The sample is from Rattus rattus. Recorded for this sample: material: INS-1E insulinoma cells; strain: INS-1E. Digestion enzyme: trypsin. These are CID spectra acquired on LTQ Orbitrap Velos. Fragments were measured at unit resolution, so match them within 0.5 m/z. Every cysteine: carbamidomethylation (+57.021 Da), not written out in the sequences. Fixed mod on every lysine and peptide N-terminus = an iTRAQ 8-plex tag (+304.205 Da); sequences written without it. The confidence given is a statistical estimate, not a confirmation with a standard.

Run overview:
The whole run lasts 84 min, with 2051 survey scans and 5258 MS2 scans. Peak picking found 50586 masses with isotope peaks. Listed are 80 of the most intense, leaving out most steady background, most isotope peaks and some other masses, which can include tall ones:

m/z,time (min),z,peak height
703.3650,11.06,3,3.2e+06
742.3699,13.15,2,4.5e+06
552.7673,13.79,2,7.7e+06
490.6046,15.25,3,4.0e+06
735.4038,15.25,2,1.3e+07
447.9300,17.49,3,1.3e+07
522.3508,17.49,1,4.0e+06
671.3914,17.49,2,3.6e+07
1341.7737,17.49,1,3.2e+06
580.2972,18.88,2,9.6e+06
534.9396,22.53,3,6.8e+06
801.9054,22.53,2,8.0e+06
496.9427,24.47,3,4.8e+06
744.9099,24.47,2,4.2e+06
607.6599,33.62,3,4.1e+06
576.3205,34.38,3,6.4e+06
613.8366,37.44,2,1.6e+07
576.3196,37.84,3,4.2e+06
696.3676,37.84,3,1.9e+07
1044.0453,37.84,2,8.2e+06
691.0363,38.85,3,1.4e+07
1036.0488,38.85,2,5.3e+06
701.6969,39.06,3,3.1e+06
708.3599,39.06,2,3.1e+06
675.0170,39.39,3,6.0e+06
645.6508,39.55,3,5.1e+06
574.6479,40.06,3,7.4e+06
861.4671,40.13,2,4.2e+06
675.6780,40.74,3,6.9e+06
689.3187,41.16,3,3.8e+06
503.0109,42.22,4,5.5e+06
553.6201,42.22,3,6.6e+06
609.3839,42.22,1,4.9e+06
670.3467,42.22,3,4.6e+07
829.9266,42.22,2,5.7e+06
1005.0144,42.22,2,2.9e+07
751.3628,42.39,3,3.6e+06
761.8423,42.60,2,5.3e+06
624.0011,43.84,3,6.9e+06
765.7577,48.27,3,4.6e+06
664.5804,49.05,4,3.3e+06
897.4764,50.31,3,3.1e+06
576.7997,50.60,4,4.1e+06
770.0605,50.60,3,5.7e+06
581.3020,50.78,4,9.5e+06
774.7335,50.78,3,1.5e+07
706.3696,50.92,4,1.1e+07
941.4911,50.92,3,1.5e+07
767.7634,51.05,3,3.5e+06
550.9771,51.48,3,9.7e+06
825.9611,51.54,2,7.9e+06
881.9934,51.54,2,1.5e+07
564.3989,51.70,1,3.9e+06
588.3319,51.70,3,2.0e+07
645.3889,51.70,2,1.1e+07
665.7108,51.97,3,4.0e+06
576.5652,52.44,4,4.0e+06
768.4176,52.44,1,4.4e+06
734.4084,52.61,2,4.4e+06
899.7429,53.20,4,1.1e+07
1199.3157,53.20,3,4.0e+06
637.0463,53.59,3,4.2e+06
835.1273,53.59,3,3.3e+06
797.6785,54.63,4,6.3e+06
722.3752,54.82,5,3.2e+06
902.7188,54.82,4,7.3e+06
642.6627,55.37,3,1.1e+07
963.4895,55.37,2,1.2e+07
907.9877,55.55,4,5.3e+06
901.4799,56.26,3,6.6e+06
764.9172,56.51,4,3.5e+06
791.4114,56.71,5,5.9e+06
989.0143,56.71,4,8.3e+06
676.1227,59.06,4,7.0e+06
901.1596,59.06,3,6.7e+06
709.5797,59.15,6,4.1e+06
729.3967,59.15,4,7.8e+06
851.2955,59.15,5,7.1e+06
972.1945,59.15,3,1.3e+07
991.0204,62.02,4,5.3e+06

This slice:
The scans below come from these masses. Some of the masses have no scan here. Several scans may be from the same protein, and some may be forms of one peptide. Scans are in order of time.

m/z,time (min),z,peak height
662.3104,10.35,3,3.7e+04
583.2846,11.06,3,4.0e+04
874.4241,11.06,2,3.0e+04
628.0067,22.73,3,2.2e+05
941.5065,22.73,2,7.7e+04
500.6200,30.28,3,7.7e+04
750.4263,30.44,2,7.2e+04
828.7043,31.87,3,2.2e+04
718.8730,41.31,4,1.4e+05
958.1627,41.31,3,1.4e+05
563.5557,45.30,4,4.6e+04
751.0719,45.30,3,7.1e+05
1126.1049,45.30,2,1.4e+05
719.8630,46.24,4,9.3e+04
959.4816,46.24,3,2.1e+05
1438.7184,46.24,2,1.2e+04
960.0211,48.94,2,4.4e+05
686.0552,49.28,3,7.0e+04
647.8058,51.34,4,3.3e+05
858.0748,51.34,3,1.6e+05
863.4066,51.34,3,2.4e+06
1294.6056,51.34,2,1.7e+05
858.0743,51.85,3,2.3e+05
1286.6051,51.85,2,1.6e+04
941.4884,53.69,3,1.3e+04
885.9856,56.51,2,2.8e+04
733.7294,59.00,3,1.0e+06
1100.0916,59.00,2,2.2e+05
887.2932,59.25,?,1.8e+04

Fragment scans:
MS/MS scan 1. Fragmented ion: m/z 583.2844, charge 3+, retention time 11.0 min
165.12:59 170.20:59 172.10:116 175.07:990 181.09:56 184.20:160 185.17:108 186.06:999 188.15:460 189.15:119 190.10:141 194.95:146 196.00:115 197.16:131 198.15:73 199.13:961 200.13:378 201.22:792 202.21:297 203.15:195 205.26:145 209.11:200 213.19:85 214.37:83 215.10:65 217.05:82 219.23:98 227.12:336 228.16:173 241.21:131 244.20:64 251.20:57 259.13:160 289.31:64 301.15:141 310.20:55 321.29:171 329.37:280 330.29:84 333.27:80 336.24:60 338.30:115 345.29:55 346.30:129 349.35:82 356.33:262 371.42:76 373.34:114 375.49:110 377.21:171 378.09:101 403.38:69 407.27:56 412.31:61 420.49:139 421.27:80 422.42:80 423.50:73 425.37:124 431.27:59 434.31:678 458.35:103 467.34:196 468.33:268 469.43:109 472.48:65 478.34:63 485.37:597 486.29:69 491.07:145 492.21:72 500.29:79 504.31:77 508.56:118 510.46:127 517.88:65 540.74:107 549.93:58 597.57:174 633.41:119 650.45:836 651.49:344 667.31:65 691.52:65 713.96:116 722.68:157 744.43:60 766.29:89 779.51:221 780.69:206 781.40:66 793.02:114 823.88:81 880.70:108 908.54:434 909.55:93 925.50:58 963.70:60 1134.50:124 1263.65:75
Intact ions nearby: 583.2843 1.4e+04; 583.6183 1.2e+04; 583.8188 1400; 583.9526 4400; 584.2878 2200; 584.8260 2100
Match: ETDEEPEEPGRR, probability 98%
Fragment matches: y1 175.07, y3++ 194.95, b1 434.31, y4-H2O 467.34, y4-NH3 468.33, y4-NH3 13C 469.43, y4 485.37, y4 13C 486.29, y9++ 549.93, b3 650.45, b3 13C 651.49, b4 779.51, b5 908.54, b5 13C 909.55, b7 1134.50, b8 1263.65

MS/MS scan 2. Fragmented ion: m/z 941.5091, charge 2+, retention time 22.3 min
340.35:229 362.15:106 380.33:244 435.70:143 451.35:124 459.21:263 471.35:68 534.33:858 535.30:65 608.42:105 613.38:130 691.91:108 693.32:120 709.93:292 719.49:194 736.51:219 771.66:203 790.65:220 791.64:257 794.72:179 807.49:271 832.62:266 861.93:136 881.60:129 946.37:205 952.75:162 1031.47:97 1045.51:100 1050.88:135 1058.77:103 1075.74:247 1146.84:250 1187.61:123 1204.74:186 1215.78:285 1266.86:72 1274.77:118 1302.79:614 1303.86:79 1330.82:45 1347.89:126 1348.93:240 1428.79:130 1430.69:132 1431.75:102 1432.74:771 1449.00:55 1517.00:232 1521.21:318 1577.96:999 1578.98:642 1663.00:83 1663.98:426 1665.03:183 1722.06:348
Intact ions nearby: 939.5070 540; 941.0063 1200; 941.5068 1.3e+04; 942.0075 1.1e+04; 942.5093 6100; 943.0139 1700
Match: GGDGQINEQVEK, probability 99%
Fragment matches: b1 362.15, y1 451.35, b3 534.33, b3 13C 535.30, b5 719.49, y4-NH3 790.65, y4 807.49, b6 832.62, b7 946.37, y6 1050.88, b8-NH3 1058.77, b8 1075.74, y7-NH3 1146.84, y8-NH3 or a10 1274.77, b10 1302.79, b10 13C 1303.86, y9-H2O 1330.82, y9 1348.93, y11 1521.21

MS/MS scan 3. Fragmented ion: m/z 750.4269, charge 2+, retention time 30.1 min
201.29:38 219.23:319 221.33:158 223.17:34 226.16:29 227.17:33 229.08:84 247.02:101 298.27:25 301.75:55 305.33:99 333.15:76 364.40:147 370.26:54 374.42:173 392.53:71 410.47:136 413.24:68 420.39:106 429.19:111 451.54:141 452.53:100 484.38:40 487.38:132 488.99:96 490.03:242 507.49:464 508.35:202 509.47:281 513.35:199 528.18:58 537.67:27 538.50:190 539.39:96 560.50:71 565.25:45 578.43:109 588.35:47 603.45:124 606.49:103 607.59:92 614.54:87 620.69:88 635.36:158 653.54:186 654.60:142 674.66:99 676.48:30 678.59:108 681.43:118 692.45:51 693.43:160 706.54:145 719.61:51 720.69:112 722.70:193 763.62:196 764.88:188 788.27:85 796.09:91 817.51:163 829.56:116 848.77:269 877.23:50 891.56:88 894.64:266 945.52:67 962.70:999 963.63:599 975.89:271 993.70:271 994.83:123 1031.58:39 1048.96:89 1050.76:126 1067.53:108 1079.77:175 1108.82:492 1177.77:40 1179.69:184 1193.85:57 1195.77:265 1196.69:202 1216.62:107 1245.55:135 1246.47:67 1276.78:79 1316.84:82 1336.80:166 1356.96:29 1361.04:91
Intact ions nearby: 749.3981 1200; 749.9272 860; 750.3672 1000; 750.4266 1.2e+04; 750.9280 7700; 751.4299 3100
Match: SDVLQDSK, probability 99%
Fragment matches: a1 364.40, b1 392.53, y1 451.54, b2 507.49, b2 13C 508.35, y2 538.50, a3 578.43, b3-H2O 588.35, b3 606.49, y3 653.54, b4 719.61, b5-H2O 829.56, y5 894.64, b6-NH3 945.52, b6 962.70, b6 13C 963.63, y6 993.70, y6 13C 994.83, b7-H2O 1031.58, y7 1108.82

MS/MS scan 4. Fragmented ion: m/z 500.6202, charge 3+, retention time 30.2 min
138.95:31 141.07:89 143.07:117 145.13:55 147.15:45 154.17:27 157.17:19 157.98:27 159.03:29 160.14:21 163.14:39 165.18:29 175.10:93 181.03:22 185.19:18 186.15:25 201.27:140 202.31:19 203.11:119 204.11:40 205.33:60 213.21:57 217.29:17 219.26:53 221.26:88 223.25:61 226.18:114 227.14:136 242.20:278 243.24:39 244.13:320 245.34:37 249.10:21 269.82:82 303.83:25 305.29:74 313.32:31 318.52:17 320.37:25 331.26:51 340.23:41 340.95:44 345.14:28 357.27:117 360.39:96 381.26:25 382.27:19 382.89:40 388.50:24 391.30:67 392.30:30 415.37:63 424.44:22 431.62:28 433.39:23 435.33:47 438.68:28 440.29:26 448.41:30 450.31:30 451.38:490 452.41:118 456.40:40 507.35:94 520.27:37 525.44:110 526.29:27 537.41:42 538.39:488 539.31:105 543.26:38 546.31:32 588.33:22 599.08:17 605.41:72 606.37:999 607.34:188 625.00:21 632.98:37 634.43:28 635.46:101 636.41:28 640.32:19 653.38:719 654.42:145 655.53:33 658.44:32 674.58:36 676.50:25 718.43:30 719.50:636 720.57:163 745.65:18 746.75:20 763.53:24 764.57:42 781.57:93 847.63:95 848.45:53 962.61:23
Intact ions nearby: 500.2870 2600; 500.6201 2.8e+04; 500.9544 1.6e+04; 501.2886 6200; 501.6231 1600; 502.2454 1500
Same neutral mass as scan 3, in a different charge state and at about the same time. Shared peaks include scan 3's b2, b3, b4, b6, y1, y2 and y3.
Match: SDVLQDSK, probability 99%
Fragment matches: y1++ 226.18, y2++ 269.82, b4++ 360.39, y4++ 391.30, y1-H2O 433.39, y1 451.38, y1 13C 452.41, b2 507.35, b7++ 525.44, y2 538.39, y2 13C 539.31, b3 606.37, b3 13C 607.34, y3-H2O 635.46, y3 653.38, y3 13C 654.42, b4 719.50, b4 13C 720.57, y4 781.57, b5 847.63, b5 13C 848.45, b6 962.61

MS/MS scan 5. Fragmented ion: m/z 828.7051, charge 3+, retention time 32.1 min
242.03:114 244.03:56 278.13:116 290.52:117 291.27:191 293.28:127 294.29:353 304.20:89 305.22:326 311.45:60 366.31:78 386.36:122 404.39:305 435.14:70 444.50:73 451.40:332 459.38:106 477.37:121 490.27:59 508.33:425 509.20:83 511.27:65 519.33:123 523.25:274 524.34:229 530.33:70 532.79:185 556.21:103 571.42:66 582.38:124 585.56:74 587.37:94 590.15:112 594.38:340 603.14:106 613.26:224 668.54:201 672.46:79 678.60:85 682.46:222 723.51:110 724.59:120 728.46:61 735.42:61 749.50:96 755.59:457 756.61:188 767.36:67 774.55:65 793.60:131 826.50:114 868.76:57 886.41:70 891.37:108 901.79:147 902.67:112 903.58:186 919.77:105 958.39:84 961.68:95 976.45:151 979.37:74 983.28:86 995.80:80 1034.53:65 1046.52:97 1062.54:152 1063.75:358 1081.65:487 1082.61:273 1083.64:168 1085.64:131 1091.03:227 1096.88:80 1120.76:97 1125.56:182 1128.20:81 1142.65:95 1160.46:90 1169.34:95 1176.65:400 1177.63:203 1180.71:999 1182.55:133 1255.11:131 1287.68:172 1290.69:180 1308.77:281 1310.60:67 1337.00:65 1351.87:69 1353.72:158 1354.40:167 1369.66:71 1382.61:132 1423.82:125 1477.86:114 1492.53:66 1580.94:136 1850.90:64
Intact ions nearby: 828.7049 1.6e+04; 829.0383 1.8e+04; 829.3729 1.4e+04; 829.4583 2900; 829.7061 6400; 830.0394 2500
Match: W[+31.9898]AEDNEVQNCM[+15.9949]SCGK, probability 90%
Fragment matches: y1 451.40, y2 508.33, y2 13C 509.20, b2 594.38, y3 668.54, b3 723.51, y4 755.59, y4 13C 756.61, y6 1062.54, b6 1081.65, b6 13C 1082.61, y7 1176.65, y7 13C 1177.63, b7 1180.71, y8-NH3 1287.68, b8-H2O 1290.69, b8 1308.77

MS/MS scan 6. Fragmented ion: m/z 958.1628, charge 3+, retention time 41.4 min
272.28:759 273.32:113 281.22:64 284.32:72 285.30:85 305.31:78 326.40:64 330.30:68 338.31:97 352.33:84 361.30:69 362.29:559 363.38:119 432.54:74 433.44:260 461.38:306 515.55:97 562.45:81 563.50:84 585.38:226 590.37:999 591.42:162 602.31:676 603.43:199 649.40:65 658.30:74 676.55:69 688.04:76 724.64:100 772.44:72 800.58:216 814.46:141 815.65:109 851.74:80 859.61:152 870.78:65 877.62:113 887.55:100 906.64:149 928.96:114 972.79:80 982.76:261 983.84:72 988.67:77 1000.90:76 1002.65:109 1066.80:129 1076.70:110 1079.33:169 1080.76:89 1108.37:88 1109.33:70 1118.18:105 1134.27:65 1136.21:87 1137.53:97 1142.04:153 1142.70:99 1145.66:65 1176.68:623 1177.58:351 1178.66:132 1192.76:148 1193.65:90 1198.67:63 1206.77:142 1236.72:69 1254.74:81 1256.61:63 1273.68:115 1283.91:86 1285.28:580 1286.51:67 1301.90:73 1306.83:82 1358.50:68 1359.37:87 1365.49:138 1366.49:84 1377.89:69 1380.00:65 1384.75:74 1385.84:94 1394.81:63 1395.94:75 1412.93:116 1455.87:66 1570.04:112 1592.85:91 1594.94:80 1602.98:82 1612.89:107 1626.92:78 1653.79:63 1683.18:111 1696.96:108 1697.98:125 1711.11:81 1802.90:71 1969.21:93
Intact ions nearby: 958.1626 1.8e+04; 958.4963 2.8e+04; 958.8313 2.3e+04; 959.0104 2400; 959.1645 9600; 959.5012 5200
Match: GVEPISLGPEEQRPPPAPDNSEPR, probability 99%
Fragment matches: y2 272.28, b1 362.29, b1 13C 363.38, a2 433.44, b2 461.38, a3 562.45, y5-NH3 585.38, b3 590.37, b3 13C 591.42, y5 602.31, y5 13C 603.43, b5 800.58, y7 814.46, a6 859.61, b6 887.55, b19++ 1136.21, y21++ 1142.04, y11 1176.68, y11 13C 1177.58, y22++ 1206.77, b21++ 1236.72, b10 1283.91, a11 1384.75, b11-H2O 1394.81, b11 1412.93, b13 1696.96, b13 13C 1697.98

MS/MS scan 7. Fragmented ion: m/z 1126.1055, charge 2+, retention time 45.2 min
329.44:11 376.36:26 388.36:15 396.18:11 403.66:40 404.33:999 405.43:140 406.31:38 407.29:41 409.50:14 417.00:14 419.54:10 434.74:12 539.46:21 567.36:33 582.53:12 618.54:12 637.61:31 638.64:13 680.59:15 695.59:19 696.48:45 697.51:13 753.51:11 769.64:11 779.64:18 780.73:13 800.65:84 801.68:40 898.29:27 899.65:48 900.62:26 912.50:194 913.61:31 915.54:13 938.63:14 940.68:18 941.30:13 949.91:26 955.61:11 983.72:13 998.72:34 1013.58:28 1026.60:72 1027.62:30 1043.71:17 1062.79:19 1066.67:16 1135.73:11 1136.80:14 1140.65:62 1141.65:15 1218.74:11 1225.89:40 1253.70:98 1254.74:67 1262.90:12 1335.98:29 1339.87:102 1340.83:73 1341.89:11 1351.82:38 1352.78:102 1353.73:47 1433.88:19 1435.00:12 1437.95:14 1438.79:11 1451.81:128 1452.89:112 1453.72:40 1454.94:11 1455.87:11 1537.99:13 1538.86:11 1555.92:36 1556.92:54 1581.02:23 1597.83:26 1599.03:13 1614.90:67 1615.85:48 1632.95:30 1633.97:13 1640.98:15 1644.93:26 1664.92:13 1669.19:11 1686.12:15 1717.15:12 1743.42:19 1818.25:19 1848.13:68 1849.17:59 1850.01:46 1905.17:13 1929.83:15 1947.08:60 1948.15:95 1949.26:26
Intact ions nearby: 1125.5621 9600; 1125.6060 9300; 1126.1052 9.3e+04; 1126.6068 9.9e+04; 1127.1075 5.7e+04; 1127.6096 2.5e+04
Match: VYETDNNIVVYKGE, probability 99%
Fragment matches: a1 376.36, b1 404.33, b1 13C 405.43, a2 539.46, b2 567.36, y3 637.61, y3 13C 638.64, b3 696.48, b3 13C 697.51, y4 800.65, y4 13C 801.68, y5 899.65, y5 13C 900.62, b5 912.50, b5 13C 913.61, y6 998.72, b6 1026.60, b6 13C 1027.62, b7 1140.65, b7 13C 1141.65, y8 1225.89, b8 1253.70, b8 13C 1254.74, y9 1339.87, y9 13C 1340.83, b9 1352.78, b9 13C 1353.73, b10 1451.81, b10 13C 1452.89, y11 1555.92, b11-NH3 1597.83, b11-NH3 13C 1599.03, b11 1614.90, b11 13C 1615.85, y13 1848.13, y13 13C 1849.17

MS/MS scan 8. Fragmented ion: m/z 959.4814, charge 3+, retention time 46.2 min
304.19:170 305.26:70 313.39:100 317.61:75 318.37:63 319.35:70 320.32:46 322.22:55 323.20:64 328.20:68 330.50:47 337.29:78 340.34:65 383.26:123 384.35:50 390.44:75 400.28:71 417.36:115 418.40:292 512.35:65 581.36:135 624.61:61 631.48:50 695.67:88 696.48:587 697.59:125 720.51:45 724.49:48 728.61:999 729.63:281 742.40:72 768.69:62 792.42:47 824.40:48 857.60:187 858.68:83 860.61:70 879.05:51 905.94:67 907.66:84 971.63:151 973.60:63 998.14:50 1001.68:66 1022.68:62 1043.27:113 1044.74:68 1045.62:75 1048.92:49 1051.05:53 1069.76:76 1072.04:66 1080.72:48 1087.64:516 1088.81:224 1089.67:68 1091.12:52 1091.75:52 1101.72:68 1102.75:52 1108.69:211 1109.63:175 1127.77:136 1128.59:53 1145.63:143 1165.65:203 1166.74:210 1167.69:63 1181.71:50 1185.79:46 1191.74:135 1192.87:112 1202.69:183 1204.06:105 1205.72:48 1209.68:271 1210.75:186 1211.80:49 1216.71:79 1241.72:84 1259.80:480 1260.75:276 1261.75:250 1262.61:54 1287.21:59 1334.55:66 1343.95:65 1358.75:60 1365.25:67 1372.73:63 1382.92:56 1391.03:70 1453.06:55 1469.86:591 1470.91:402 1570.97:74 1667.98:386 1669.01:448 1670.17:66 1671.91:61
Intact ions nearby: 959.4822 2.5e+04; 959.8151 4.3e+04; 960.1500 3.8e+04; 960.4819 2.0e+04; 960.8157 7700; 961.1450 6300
Match: LYDM[+15.9949]QHTPTPIGDETEPTIIER, probability 99%
Fragment matches: y2 304.19, a1 390.44, y3-NH3 400.28, y3 417.36, b1 418.40, b2 581.36, y5 631.48, b3 696.48, b3 13C 697.59, y6 728.61, y6 13C 729.63, y7 857.60, y7 13C 858.68, b5 971.63, y9 1087.64, y9 13C 1088.81, y19++ 1091.12, b6 1108.69, b6 13C 1109.63, a7 1181.71, b7-H2O 1191.74, b7-H2O 13C 1192.87, y10 1202.69, b7 1209.68, b7 13C 1210.75, y11-H2O 1241.72, y11 1259.80, y11 13C 1260.75, b20++ 1287.21, y12 1372.73, y13 1469.86, y13 13C 1470.91, y14 1570.97, y15 1667.98, y15 13C 1669.01

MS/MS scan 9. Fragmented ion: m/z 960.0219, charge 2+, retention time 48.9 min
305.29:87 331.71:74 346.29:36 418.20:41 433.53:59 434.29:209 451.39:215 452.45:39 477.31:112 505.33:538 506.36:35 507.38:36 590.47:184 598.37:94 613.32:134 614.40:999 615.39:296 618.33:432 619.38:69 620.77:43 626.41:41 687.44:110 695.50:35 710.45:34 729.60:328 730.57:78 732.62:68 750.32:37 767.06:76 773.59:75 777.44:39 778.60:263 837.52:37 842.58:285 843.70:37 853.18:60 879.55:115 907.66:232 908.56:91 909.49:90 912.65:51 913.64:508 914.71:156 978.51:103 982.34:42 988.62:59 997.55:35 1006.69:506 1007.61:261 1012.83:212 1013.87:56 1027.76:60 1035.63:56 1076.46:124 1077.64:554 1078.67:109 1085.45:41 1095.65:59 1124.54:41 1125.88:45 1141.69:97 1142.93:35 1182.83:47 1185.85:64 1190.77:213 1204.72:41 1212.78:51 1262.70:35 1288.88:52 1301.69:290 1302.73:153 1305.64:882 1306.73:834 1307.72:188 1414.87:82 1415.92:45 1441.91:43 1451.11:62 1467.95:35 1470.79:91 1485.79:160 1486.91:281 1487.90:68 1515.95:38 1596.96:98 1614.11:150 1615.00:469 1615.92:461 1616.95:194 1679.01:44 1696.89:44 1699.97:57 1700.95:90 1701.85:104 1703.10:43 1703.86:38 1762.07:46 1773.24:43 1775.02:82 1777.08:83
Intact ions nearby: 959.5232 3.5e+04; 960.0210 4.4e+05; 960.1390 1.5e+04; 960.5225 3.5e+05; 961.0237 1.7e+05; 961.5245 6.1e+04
Match: EAICEVALDYK, probability 99%
Fragment matches: y1-H2O 433.53, b1 434.29, y1 451.39, y1 13C 452.45, a2 477.31, b2 505.33, b2 13C 506.36, a3 590.47, y2 614.40, y2 13C 615.39, b3 618.33, b3 13C 619.38, y3 729.60, y3 13C 730.57, b4 778.60, y4 842.58, y4 13C 843.70, a5 879.55, b5 907.66, b5 13C 908.56, y5 913.64, y5 13C 914.71, a6 978.51, b6-H2O 988.62, b6 1006.69, b6 13C 1007.61, y6 1012.83, y6 13C 1013.87, b7 1077.64, b7 13C 1078.67, y7 1141.69, b8 1190.77, y8 1301.69, y8 13C 1302.73, b9 1305.64, b9 13C 1306.73, y9 1414.87, y9 13C 1415.92, y10-H2O 1467.95, y10 1485.79

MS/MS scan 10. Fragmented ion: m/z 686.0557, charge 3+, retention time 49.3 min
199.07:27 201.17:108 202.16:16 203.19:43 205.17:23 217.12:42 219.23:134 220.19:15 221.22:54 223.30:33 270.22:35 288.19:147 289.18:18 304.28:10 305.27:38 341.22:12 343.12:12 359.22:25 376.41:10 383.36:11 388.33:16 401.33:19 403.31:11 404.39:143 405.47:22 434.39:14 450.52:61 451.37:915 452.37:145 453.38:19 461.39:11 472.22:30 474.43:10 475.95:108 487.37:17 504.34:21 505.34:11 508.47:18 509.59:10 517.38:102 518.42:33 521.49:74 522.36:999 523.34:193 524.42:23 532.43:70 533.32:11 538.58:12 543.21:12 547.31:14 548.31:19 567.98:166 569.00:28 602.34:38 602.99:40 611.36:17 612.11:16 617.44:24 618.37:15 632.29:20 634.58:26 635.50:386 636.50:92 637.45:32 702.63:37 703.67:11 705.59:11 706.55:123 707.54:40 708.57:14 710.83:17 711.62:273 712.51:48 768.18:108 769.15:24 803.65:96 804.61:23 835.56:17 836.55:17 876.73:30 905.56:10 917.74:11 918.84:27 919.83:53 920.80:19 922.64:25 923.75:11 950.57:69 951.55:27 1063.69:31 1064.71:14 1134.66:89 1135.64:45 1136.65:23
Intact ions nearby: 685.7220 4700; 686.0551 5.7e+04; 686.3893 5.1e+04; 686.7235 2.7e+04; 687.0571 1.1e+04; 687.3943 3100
Match: VLN[+0.9840]GNM[+15.9949]LASEALAK, probability 90% or VLNGN[+0.9840]M[+15.9949]LASEALAK, probability 5%
The site of the modification is ambiguous.
Fragment matches, assuming the first: b1 404.39, b1 13C 405.47, y1 451.37, y1 13C 452.37, b6++ 475.95, b2 517.38, b2 13C 518.42, y2 522.36, y2 13C 523.34, b7++ 532.43, b8++ 567.98, b9-H2O++ 602.34, y3-H2O 617.44, y3 635.50, y3 13C 636.50, y4 706.55, y4 13C 707.54, b11++ 711.62, b12++ 768.18, b13++ or b5 803.65, y6 922.64, y6 13C 923.75, b6 950.57, b6 13C 951.55, b7 1063.69, b7 13C 1064.71, b8 1134.66, b8 13C 1135.64

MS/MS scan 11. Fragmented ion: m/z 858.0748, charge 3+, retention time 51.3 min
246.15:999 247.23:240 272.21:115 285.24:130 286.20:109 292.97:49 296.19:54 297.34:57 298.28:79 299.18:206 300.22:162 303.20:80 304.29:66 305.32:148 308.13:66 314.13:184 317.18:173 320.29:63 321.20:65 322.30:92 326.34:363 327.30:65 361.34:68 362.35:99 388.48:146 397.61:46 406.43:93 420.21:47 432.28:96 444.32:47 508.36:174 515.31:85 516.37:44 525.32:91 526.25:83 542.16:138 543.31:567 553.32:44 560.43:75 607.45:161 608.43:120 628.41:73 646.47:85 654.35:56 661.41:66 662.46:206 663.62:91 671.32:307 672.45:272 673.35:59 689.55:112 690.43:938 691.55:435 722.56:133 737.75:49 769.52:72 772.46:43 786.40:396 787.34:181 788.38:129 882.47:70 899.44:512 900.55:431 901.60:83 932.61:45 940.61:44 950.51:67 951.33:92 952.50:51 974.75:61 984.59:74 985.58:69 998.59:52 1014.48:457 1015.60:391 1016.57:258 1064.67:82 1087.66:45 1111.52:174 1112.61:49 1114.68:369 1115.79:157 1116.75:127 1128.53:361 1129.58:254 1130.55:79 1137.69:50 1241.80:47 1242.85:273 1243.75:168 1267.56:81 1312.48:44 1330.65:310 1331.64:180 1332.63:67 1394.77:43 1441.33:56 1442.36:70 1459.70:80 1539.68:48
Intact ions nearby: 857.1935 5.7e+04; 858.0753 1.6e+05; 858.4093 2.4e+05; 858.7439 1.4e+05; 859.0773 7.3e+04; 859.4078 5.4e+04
Match: THFPLDVQW[+15.9949]NDLDYM[+15.9949]DAR, probability 75%
Fragment matches: y2 246.15, b2++ 272.21, y3 361.34, b1 406.43, y4 or b6++ 508.36, a2 515.31, b2-H2O 525.32, b2 543.31, y5-NH3 654.35, a3 662.46, y5 671.32, b3 690.43, b3 13C 691.55, b4-H2O 769.52, y6 786.40, y6 13C 787.34, y7 899.44, b13++ 951.33, y8 1014.48, y9-NH3 1111.52, y9-NH3 13C 1112.61, b7 1114.68, b7 13C 1115.79, y9 1128.53, y9 13C 1129.58, b8 1242.85, b8 13C 1243.75, y10 1330.65, y10 13C 1331.64, y12-H2O 1539.68

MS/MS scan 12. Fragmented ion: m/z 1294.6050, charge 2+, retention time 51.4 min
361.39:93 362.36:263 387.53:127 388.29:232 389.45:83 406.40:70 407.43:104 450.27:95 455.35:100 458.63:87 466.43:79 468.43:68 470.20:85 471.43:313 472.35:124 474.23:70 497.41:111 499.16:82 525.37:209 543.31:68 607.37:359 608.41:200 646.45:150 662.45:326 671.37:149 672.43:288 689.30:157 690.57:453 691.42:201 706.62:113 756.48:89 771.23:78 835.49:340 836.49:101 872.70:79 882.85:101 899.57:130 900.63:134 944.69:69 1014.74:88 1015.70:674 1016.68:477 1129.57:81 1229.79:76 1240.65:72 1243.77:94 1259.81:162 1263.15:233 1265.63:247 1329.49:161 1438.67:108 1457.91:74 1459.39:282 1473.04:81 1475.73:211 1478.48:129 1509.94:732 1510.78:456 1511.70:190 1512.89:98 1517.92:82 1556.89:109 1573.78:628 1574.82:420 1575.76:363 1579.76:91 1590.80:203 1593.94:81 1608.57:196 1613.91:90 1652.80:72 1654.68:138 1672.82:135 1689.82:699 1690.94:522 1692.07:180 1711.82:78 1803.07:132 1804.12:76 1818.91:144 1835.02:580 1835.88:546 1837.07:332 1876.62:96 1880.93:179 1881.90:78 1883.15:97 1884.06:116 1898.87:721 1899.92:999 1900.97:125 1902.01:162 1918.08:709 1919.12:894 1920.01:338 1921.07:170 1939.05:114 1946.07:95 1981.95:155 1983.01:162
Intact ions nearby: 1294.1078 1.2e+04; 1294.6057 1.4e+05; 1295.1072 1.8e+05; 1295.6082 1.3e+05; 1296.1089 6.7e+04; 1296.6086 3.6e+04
Match: THFPLDVQW[+31.9898]NDLDYM[+15.9949]DAR, probability 85%
Fragment matches: y3 361.39, b1 406.40, b2-H2O 525.37, b2 543.31, a3 662.45, y5 671.37, b3-H2O 672.43, b3 690.57, b3 13C 691.42, a5 872.70, y7 899.57, b5 900.63, y8 or y16-H2O++ 1014.74, b6 1015.70, b6 13C 1016.68, y11-NH3 1457.91, b10-H2O 1556.89, y12 1573.78, b11-NH3 1672.82, b11 1689.82, b11 13C 1690.94, b12 1803.07, b12 13C 1804.12, y15-H2O 1880.93, y15 1898.87, b13 1918.08, b13 13C 1919.12

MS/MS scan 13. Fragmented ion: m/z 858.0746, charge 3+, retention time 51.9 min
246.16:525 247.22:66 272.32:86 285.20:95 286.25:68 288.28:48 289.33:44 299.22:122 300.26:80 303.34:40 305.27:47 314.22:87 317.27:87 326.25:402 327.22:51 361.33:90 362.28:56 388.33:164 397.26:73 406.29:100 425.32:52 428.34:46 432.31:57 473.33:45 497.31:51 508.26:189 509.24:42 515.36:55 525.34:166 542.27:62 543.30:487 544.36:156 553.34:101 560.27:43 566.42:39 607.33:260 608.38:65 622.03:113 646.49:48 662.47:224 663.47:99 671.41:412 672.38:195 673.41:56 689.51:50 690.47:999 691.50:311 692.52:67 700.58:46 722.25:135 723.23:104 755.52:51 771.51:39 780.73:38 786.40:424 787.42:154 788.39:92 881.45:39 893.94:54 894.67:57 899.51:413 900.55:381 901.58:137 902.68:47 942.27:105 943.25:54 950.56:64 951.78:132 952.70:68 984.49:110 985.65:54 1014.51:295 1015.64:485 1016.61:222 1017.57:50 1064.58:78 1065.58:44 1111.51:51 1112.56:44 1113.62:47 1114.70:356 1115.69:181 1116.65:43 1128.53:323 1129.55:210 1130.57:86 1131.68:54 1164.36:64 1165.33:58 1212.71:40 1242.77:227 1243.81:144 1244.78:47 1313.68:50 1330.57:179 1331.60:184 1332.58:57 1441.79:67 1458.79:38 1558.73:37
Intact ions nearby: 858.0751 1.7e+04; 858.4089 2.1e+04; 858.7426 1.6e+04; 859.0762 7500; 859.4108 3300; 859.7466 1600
Relative to scan 12, this peptide measures about 15.99 Da lighter. The peaks in common include scan 12's b1, b2, b3, y3, y5 and y7.
Match: THFPLDVQW[+15.9949]NDLDYM[+15.9949]DAR, probability 90%
Fragment matches: y2 246.16, b2++ 272.32, y3 361.33, b1 406.29, y4 508.26, y4 13C 509.24, a2 515.36, b2-H2O 525.34, b2 543.30, b2 13C 544.36, b8++ 622.03, a3 662.47, y5 671.41, y5 13C 672.38, b3 690.47, b3 13C 691.50, y6 786.40, y7-H2O 881.45, y7 899.51, y15++ 942.27, b13++ 951.78, y8 1014.51, b6 or y16++ 1015.64, y9-NH3 1111.51, y9-NH3 13C 1112.56, b7 1114.70, b7 13C 1115.69, y9 1128.53, y9 13C 1129.55, b8 1242.77, b8 13C 1243.81, y10 1330.57, y10 13C 1331.60, y11 1458.79, b10 1558.73

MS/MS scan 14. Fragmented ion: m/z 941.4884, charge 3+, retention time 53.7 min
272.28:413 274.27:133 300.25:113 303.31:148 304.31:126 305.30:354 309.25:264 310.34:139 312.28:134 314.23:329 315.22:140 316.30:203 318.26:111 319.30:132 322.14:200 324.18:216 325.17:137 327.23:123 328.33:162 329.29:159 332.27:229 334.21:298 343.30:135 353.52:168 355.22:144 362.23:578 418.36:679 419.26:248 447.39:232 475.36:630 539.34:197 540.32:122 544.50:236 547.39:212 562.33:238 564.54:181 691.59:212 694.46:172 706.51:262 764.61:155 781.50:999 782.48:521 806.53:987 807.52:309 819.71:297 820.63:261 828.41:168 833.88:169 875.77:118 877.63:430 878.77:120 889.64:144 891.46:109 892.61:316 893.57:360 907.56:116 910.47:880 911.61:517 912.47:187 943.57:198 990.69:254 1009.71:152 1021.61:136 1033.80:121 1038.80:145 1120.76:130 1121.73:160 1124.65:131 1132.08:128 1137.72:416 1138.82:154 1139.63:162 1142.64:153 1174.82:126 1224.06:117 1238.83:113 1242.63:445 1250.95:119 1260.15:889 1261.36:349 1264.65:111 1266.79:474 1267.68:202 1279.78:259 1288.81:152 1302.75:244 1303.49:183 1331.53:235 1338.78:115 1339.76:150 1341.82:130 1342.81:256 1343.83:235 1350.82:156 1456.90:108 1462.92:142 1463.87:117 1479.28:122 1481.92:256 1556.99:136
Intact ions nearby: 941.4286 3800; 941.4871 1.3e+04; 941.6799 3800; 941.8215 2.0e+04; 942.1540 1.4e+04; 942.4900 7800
Match: GLSEDTTEETLKESFEGSVR, probability 99%
Fragment matches: y2 274.27, y3-H2O 343.30, b1 362.23, y4 418.36, y4 13C 419.26, a2 447.39, b2 475.36, b3-H2O 544.50, y5 547.39, b3 562.33, b4 691.59, y6 694.46, y7 781.50, y7 13C 782.48, b5 806.53, b5 13C 807.52, b6-H2O 889.64, b6 907.56, y8 910.47, y8 13C 911.61, b7-H2O 990.69, b13++ 1021.61, b8 1137.72, y18++ 1174.82, b9 1266.79, b9 13C 1267.68, y9 1342.81, y9 13C 1343.83, y11 1556.99

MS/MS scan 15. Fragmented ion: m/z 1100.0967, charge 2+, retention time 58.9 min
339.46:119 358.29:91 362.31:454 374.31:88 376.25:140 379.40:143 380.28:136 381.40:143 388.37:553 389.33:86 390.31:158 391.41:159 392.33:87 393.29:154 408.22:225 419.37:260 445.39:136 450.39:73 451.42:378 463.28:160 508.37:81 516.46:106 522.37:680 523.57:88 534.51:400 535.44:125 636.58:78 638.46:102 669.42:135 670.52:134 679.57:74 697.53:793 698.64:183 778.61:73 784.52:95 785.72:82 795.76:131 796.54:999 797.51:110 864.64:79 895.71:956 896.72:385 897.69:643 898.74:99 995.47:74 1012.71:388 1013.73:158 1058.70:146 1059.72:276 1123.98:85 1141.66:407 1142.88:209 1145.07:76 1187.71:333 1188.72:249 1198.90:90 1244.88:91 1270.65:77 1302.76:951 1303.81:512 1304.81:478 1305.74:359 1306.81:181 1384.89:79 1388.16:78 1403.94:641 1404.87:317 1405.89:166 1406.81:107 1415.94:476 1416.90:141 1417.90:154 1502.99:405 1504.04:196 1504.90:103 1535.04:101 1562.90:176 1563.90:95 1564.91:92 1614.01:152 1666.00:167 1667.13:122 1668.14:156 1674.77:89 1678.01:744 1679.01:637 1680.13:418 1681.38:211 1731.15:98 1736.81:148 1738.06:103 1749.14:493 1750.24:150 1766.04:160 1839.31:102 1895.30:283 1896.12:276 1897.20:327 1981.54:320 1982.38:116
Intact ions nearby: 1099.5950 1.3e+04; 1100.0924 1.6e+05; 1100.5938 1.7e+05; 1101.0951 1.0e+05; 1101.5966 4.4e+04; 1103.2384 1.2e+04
Match: GTAYVVYEDIFDAK, probability 99%
Fragment matches: b1 362.31, b2-H2O 445.39, y1 451.42, b2 463.28, b3-H2O 516.46, y2 522.37, y2 13C 523.57, b3 534.51, b3 13C 535.44, b4-H2O 679.57, b4 697.53, b4 13C 698.64, b5-H2O 778.61, y4 784.52, b5 796.54, b5 13C 797.51, b6 895.71, b6 13C 896.72, y5 897.69, y5 13C 898.74, y6 1012.71, y6 13C 1013.73, b7 1058.70, y7 1141.66, b8 1187.71, b8 13C 1188.72, b9 1302.76, b9 13C 1303.81, y8 1304.81, y8 13C 1305.74, y9 1403.94, y9 13C 1404.87, b10 1415.94, b10 13C 1416.90, y10 1502.99, y10 13C 1504.04, b11 1562.90, b11 13C 1563.90, y11 1666.00, y11 13C 1667.13, b12 1678.01, b12 13C 1679.01, b13 1749.14, b13 13C 1750.24

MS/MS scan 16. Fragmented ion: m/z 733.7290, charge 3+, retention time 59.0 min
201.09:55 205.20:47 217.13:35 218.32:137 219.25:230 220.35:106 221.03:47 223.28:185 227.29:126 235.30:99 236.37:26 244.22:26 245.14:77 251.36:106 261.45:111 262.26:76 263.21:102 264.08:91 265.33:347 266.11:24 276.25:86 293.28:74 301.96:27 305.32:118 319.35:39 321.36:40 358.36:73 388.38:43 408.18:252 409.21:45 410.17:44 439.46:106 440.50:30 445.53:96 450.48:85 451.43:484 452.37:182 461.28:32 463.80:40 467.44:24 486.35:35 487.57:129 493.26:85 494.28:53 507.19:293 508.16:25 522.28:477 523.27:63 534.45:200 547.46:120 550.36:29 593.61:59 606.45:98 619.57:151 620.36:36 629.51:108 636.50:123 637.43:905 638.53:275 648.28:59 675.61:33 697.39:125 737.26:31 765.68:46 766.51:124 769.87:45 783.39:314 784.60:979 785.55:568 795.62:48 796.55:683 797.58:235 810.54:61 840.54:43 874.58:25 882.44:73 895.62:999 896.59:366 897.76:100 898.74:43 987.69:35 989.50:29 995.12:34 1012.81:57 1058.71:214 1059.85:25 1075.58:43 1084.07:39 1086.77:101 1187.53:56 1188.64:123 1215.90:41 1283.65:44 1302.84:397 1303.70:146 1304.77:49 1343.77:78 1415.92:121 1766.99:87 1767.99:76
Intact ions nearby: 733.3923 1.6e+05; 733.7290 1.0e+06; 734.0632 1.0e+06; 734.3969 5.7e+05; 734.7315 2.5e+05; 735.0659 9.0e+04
The same neutral mass as scan 15, at another charge and at about the same time. Recurring here: scan 15's b6, b7, b9, b10, y1, y2, y4 and y6.
Match: GTAYVVYEDIFDAK, probability 99%
Fragment matches: y3++ 319.35, y1 451.43, y1 13C 452.37, y6++ 507.19, y2 522.28, y2 13C 523.27, b3 534.45, y3-H2O 619.57, y3 637.43, y3 13C 638.53, b4 697.39, y4-H2O 766.51, y4 784.60, y4 13C 785.55, b5 796.55, b5 13C 797.58, b6 895.62, b6 13C 896.59, y6 1012.81, b7 1058.71, b7 13C 1059.85, b9 1302.84, b9 13C 1303.70, b10 1415.92

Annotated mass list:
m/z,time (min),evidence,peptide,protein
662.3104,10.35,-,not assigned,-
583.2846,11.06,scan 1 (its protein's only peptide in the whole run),ETDEEPEEPGRR,Bace1 (rests on one peptide)
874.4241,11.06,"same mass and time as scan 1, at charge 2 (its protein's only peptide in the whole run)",ETDEEPEEPGRR,Bace1 (rests on one peptide)
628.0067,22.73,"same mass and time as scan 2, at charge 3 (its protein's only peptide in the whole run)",GGDGQINEQVEK,Pex14 (rests on one peptide)
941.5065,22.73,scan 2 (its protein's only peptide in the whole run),GGDGQINEQVEK,Pex14 (rests on one peptide)
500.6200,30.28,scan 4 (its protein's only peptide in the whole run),SDVLQDSK,Med17 (rests on one peptide)
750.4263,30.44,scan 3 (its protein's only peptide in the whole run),SDVLQDSK,Med17 (rests on one peptide)
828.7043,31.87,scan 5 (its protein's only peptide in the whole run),W[+31.9898]AEDNEVQNCM[+15.9949]SCGK,Eea1 (rests on one peptide)
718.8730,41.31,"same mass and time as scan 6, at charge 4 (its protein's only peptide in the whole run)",GVEPISLGPEEQRPPPAPDNSEPR,Kmt2d (rests on one peptide)
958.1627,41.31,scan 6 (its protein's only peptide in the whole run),GVEPISLGPEEQRPPPAPDNSEPR,Kmt2d (rests on one peptide)
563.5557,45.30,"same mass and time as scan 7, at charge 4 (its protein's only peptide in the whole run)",VYETDNNIVVYKGE,Pts (rests on one peptide)
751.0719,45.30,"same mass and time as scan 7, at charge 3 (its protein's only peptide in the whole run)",VYETDNNIVVYKGE,Pts (rests on one peptide)
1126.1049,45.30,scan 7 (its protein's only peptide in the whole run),VYETDNNIVVYKGE,Pts (rests on one peptide)
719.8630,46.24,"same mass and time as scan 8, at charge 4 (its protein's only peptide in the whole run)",LYDM[+15.9949]QHTPTPIGDETEPTIIER,Mios (rests on one peptide)
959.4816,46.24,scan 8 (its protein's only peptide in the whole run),LYDM[+15.9949]QHTPTPIGDETEPTIIER,Mios (rests on one peptide)
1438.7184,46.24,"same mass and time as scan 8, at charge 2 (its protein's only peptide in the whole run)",LYDM[+15.9949]QHTPTPIGDETEPTIIER,Mios (rests on one peptide)
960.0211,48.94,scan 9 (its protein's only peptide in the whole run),EAICEVALDYK,Sptbn1 (rests on one peptide)
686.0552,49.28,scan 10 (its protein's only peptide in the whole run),VLN[+0.9840]GNM[+15.9949]LASEALAK (site uncertain),Inpp1 (rests on one peptide)
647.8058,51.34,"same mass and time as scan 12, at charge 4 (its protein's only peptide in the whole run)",THFPLDVQW[+31.9898]NDLDYM[+15.9949]DAR,Gaa (rests on one peptide)
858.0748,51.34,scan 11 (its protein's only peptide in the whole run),THFPLDVQW[+15.9949]NDLDYM[+15.9949]DAR (uncertain),"Gaa, if the peptide is right (rests on one peptide)"
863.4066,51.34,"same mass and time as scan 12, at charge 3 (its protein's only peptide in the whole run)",THFPLDVQW[+31.9898]NDLDYM[+15.9949]DAR,Gaa (rests on one peptide)
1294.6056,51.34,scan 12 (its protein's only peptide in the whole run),THFPLDVQW[+31.9898]NDLDYM[+15.9949]DAR,Gaa (rests on one peptide)
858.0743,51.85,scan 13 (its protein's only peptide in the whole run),THFPLDVQW[+15.9949]NDLDYM[+15.9949]DAR,Gaa (rests on one peptide)
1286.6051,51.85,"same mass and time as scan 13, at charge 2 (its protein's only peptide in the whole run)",THFPLDVQW[+15.9949]NDLDYM[+15.9949]DAR,Gaa (rests on one peptide)
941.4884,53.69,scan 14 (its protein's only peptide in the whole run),GLSEDTTEETLKESFEGSVR,Ncl (rests on one peptide)
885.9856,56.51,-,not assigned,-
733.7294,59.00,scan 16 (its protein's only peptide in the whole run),GTAYVVYEDIFDAK,Sf3b6 (rests on one peptide)
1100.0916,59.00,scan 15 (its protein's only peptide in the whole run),GTAYVVYEDIFDAK,Sf3b6 (rests on one peptide)
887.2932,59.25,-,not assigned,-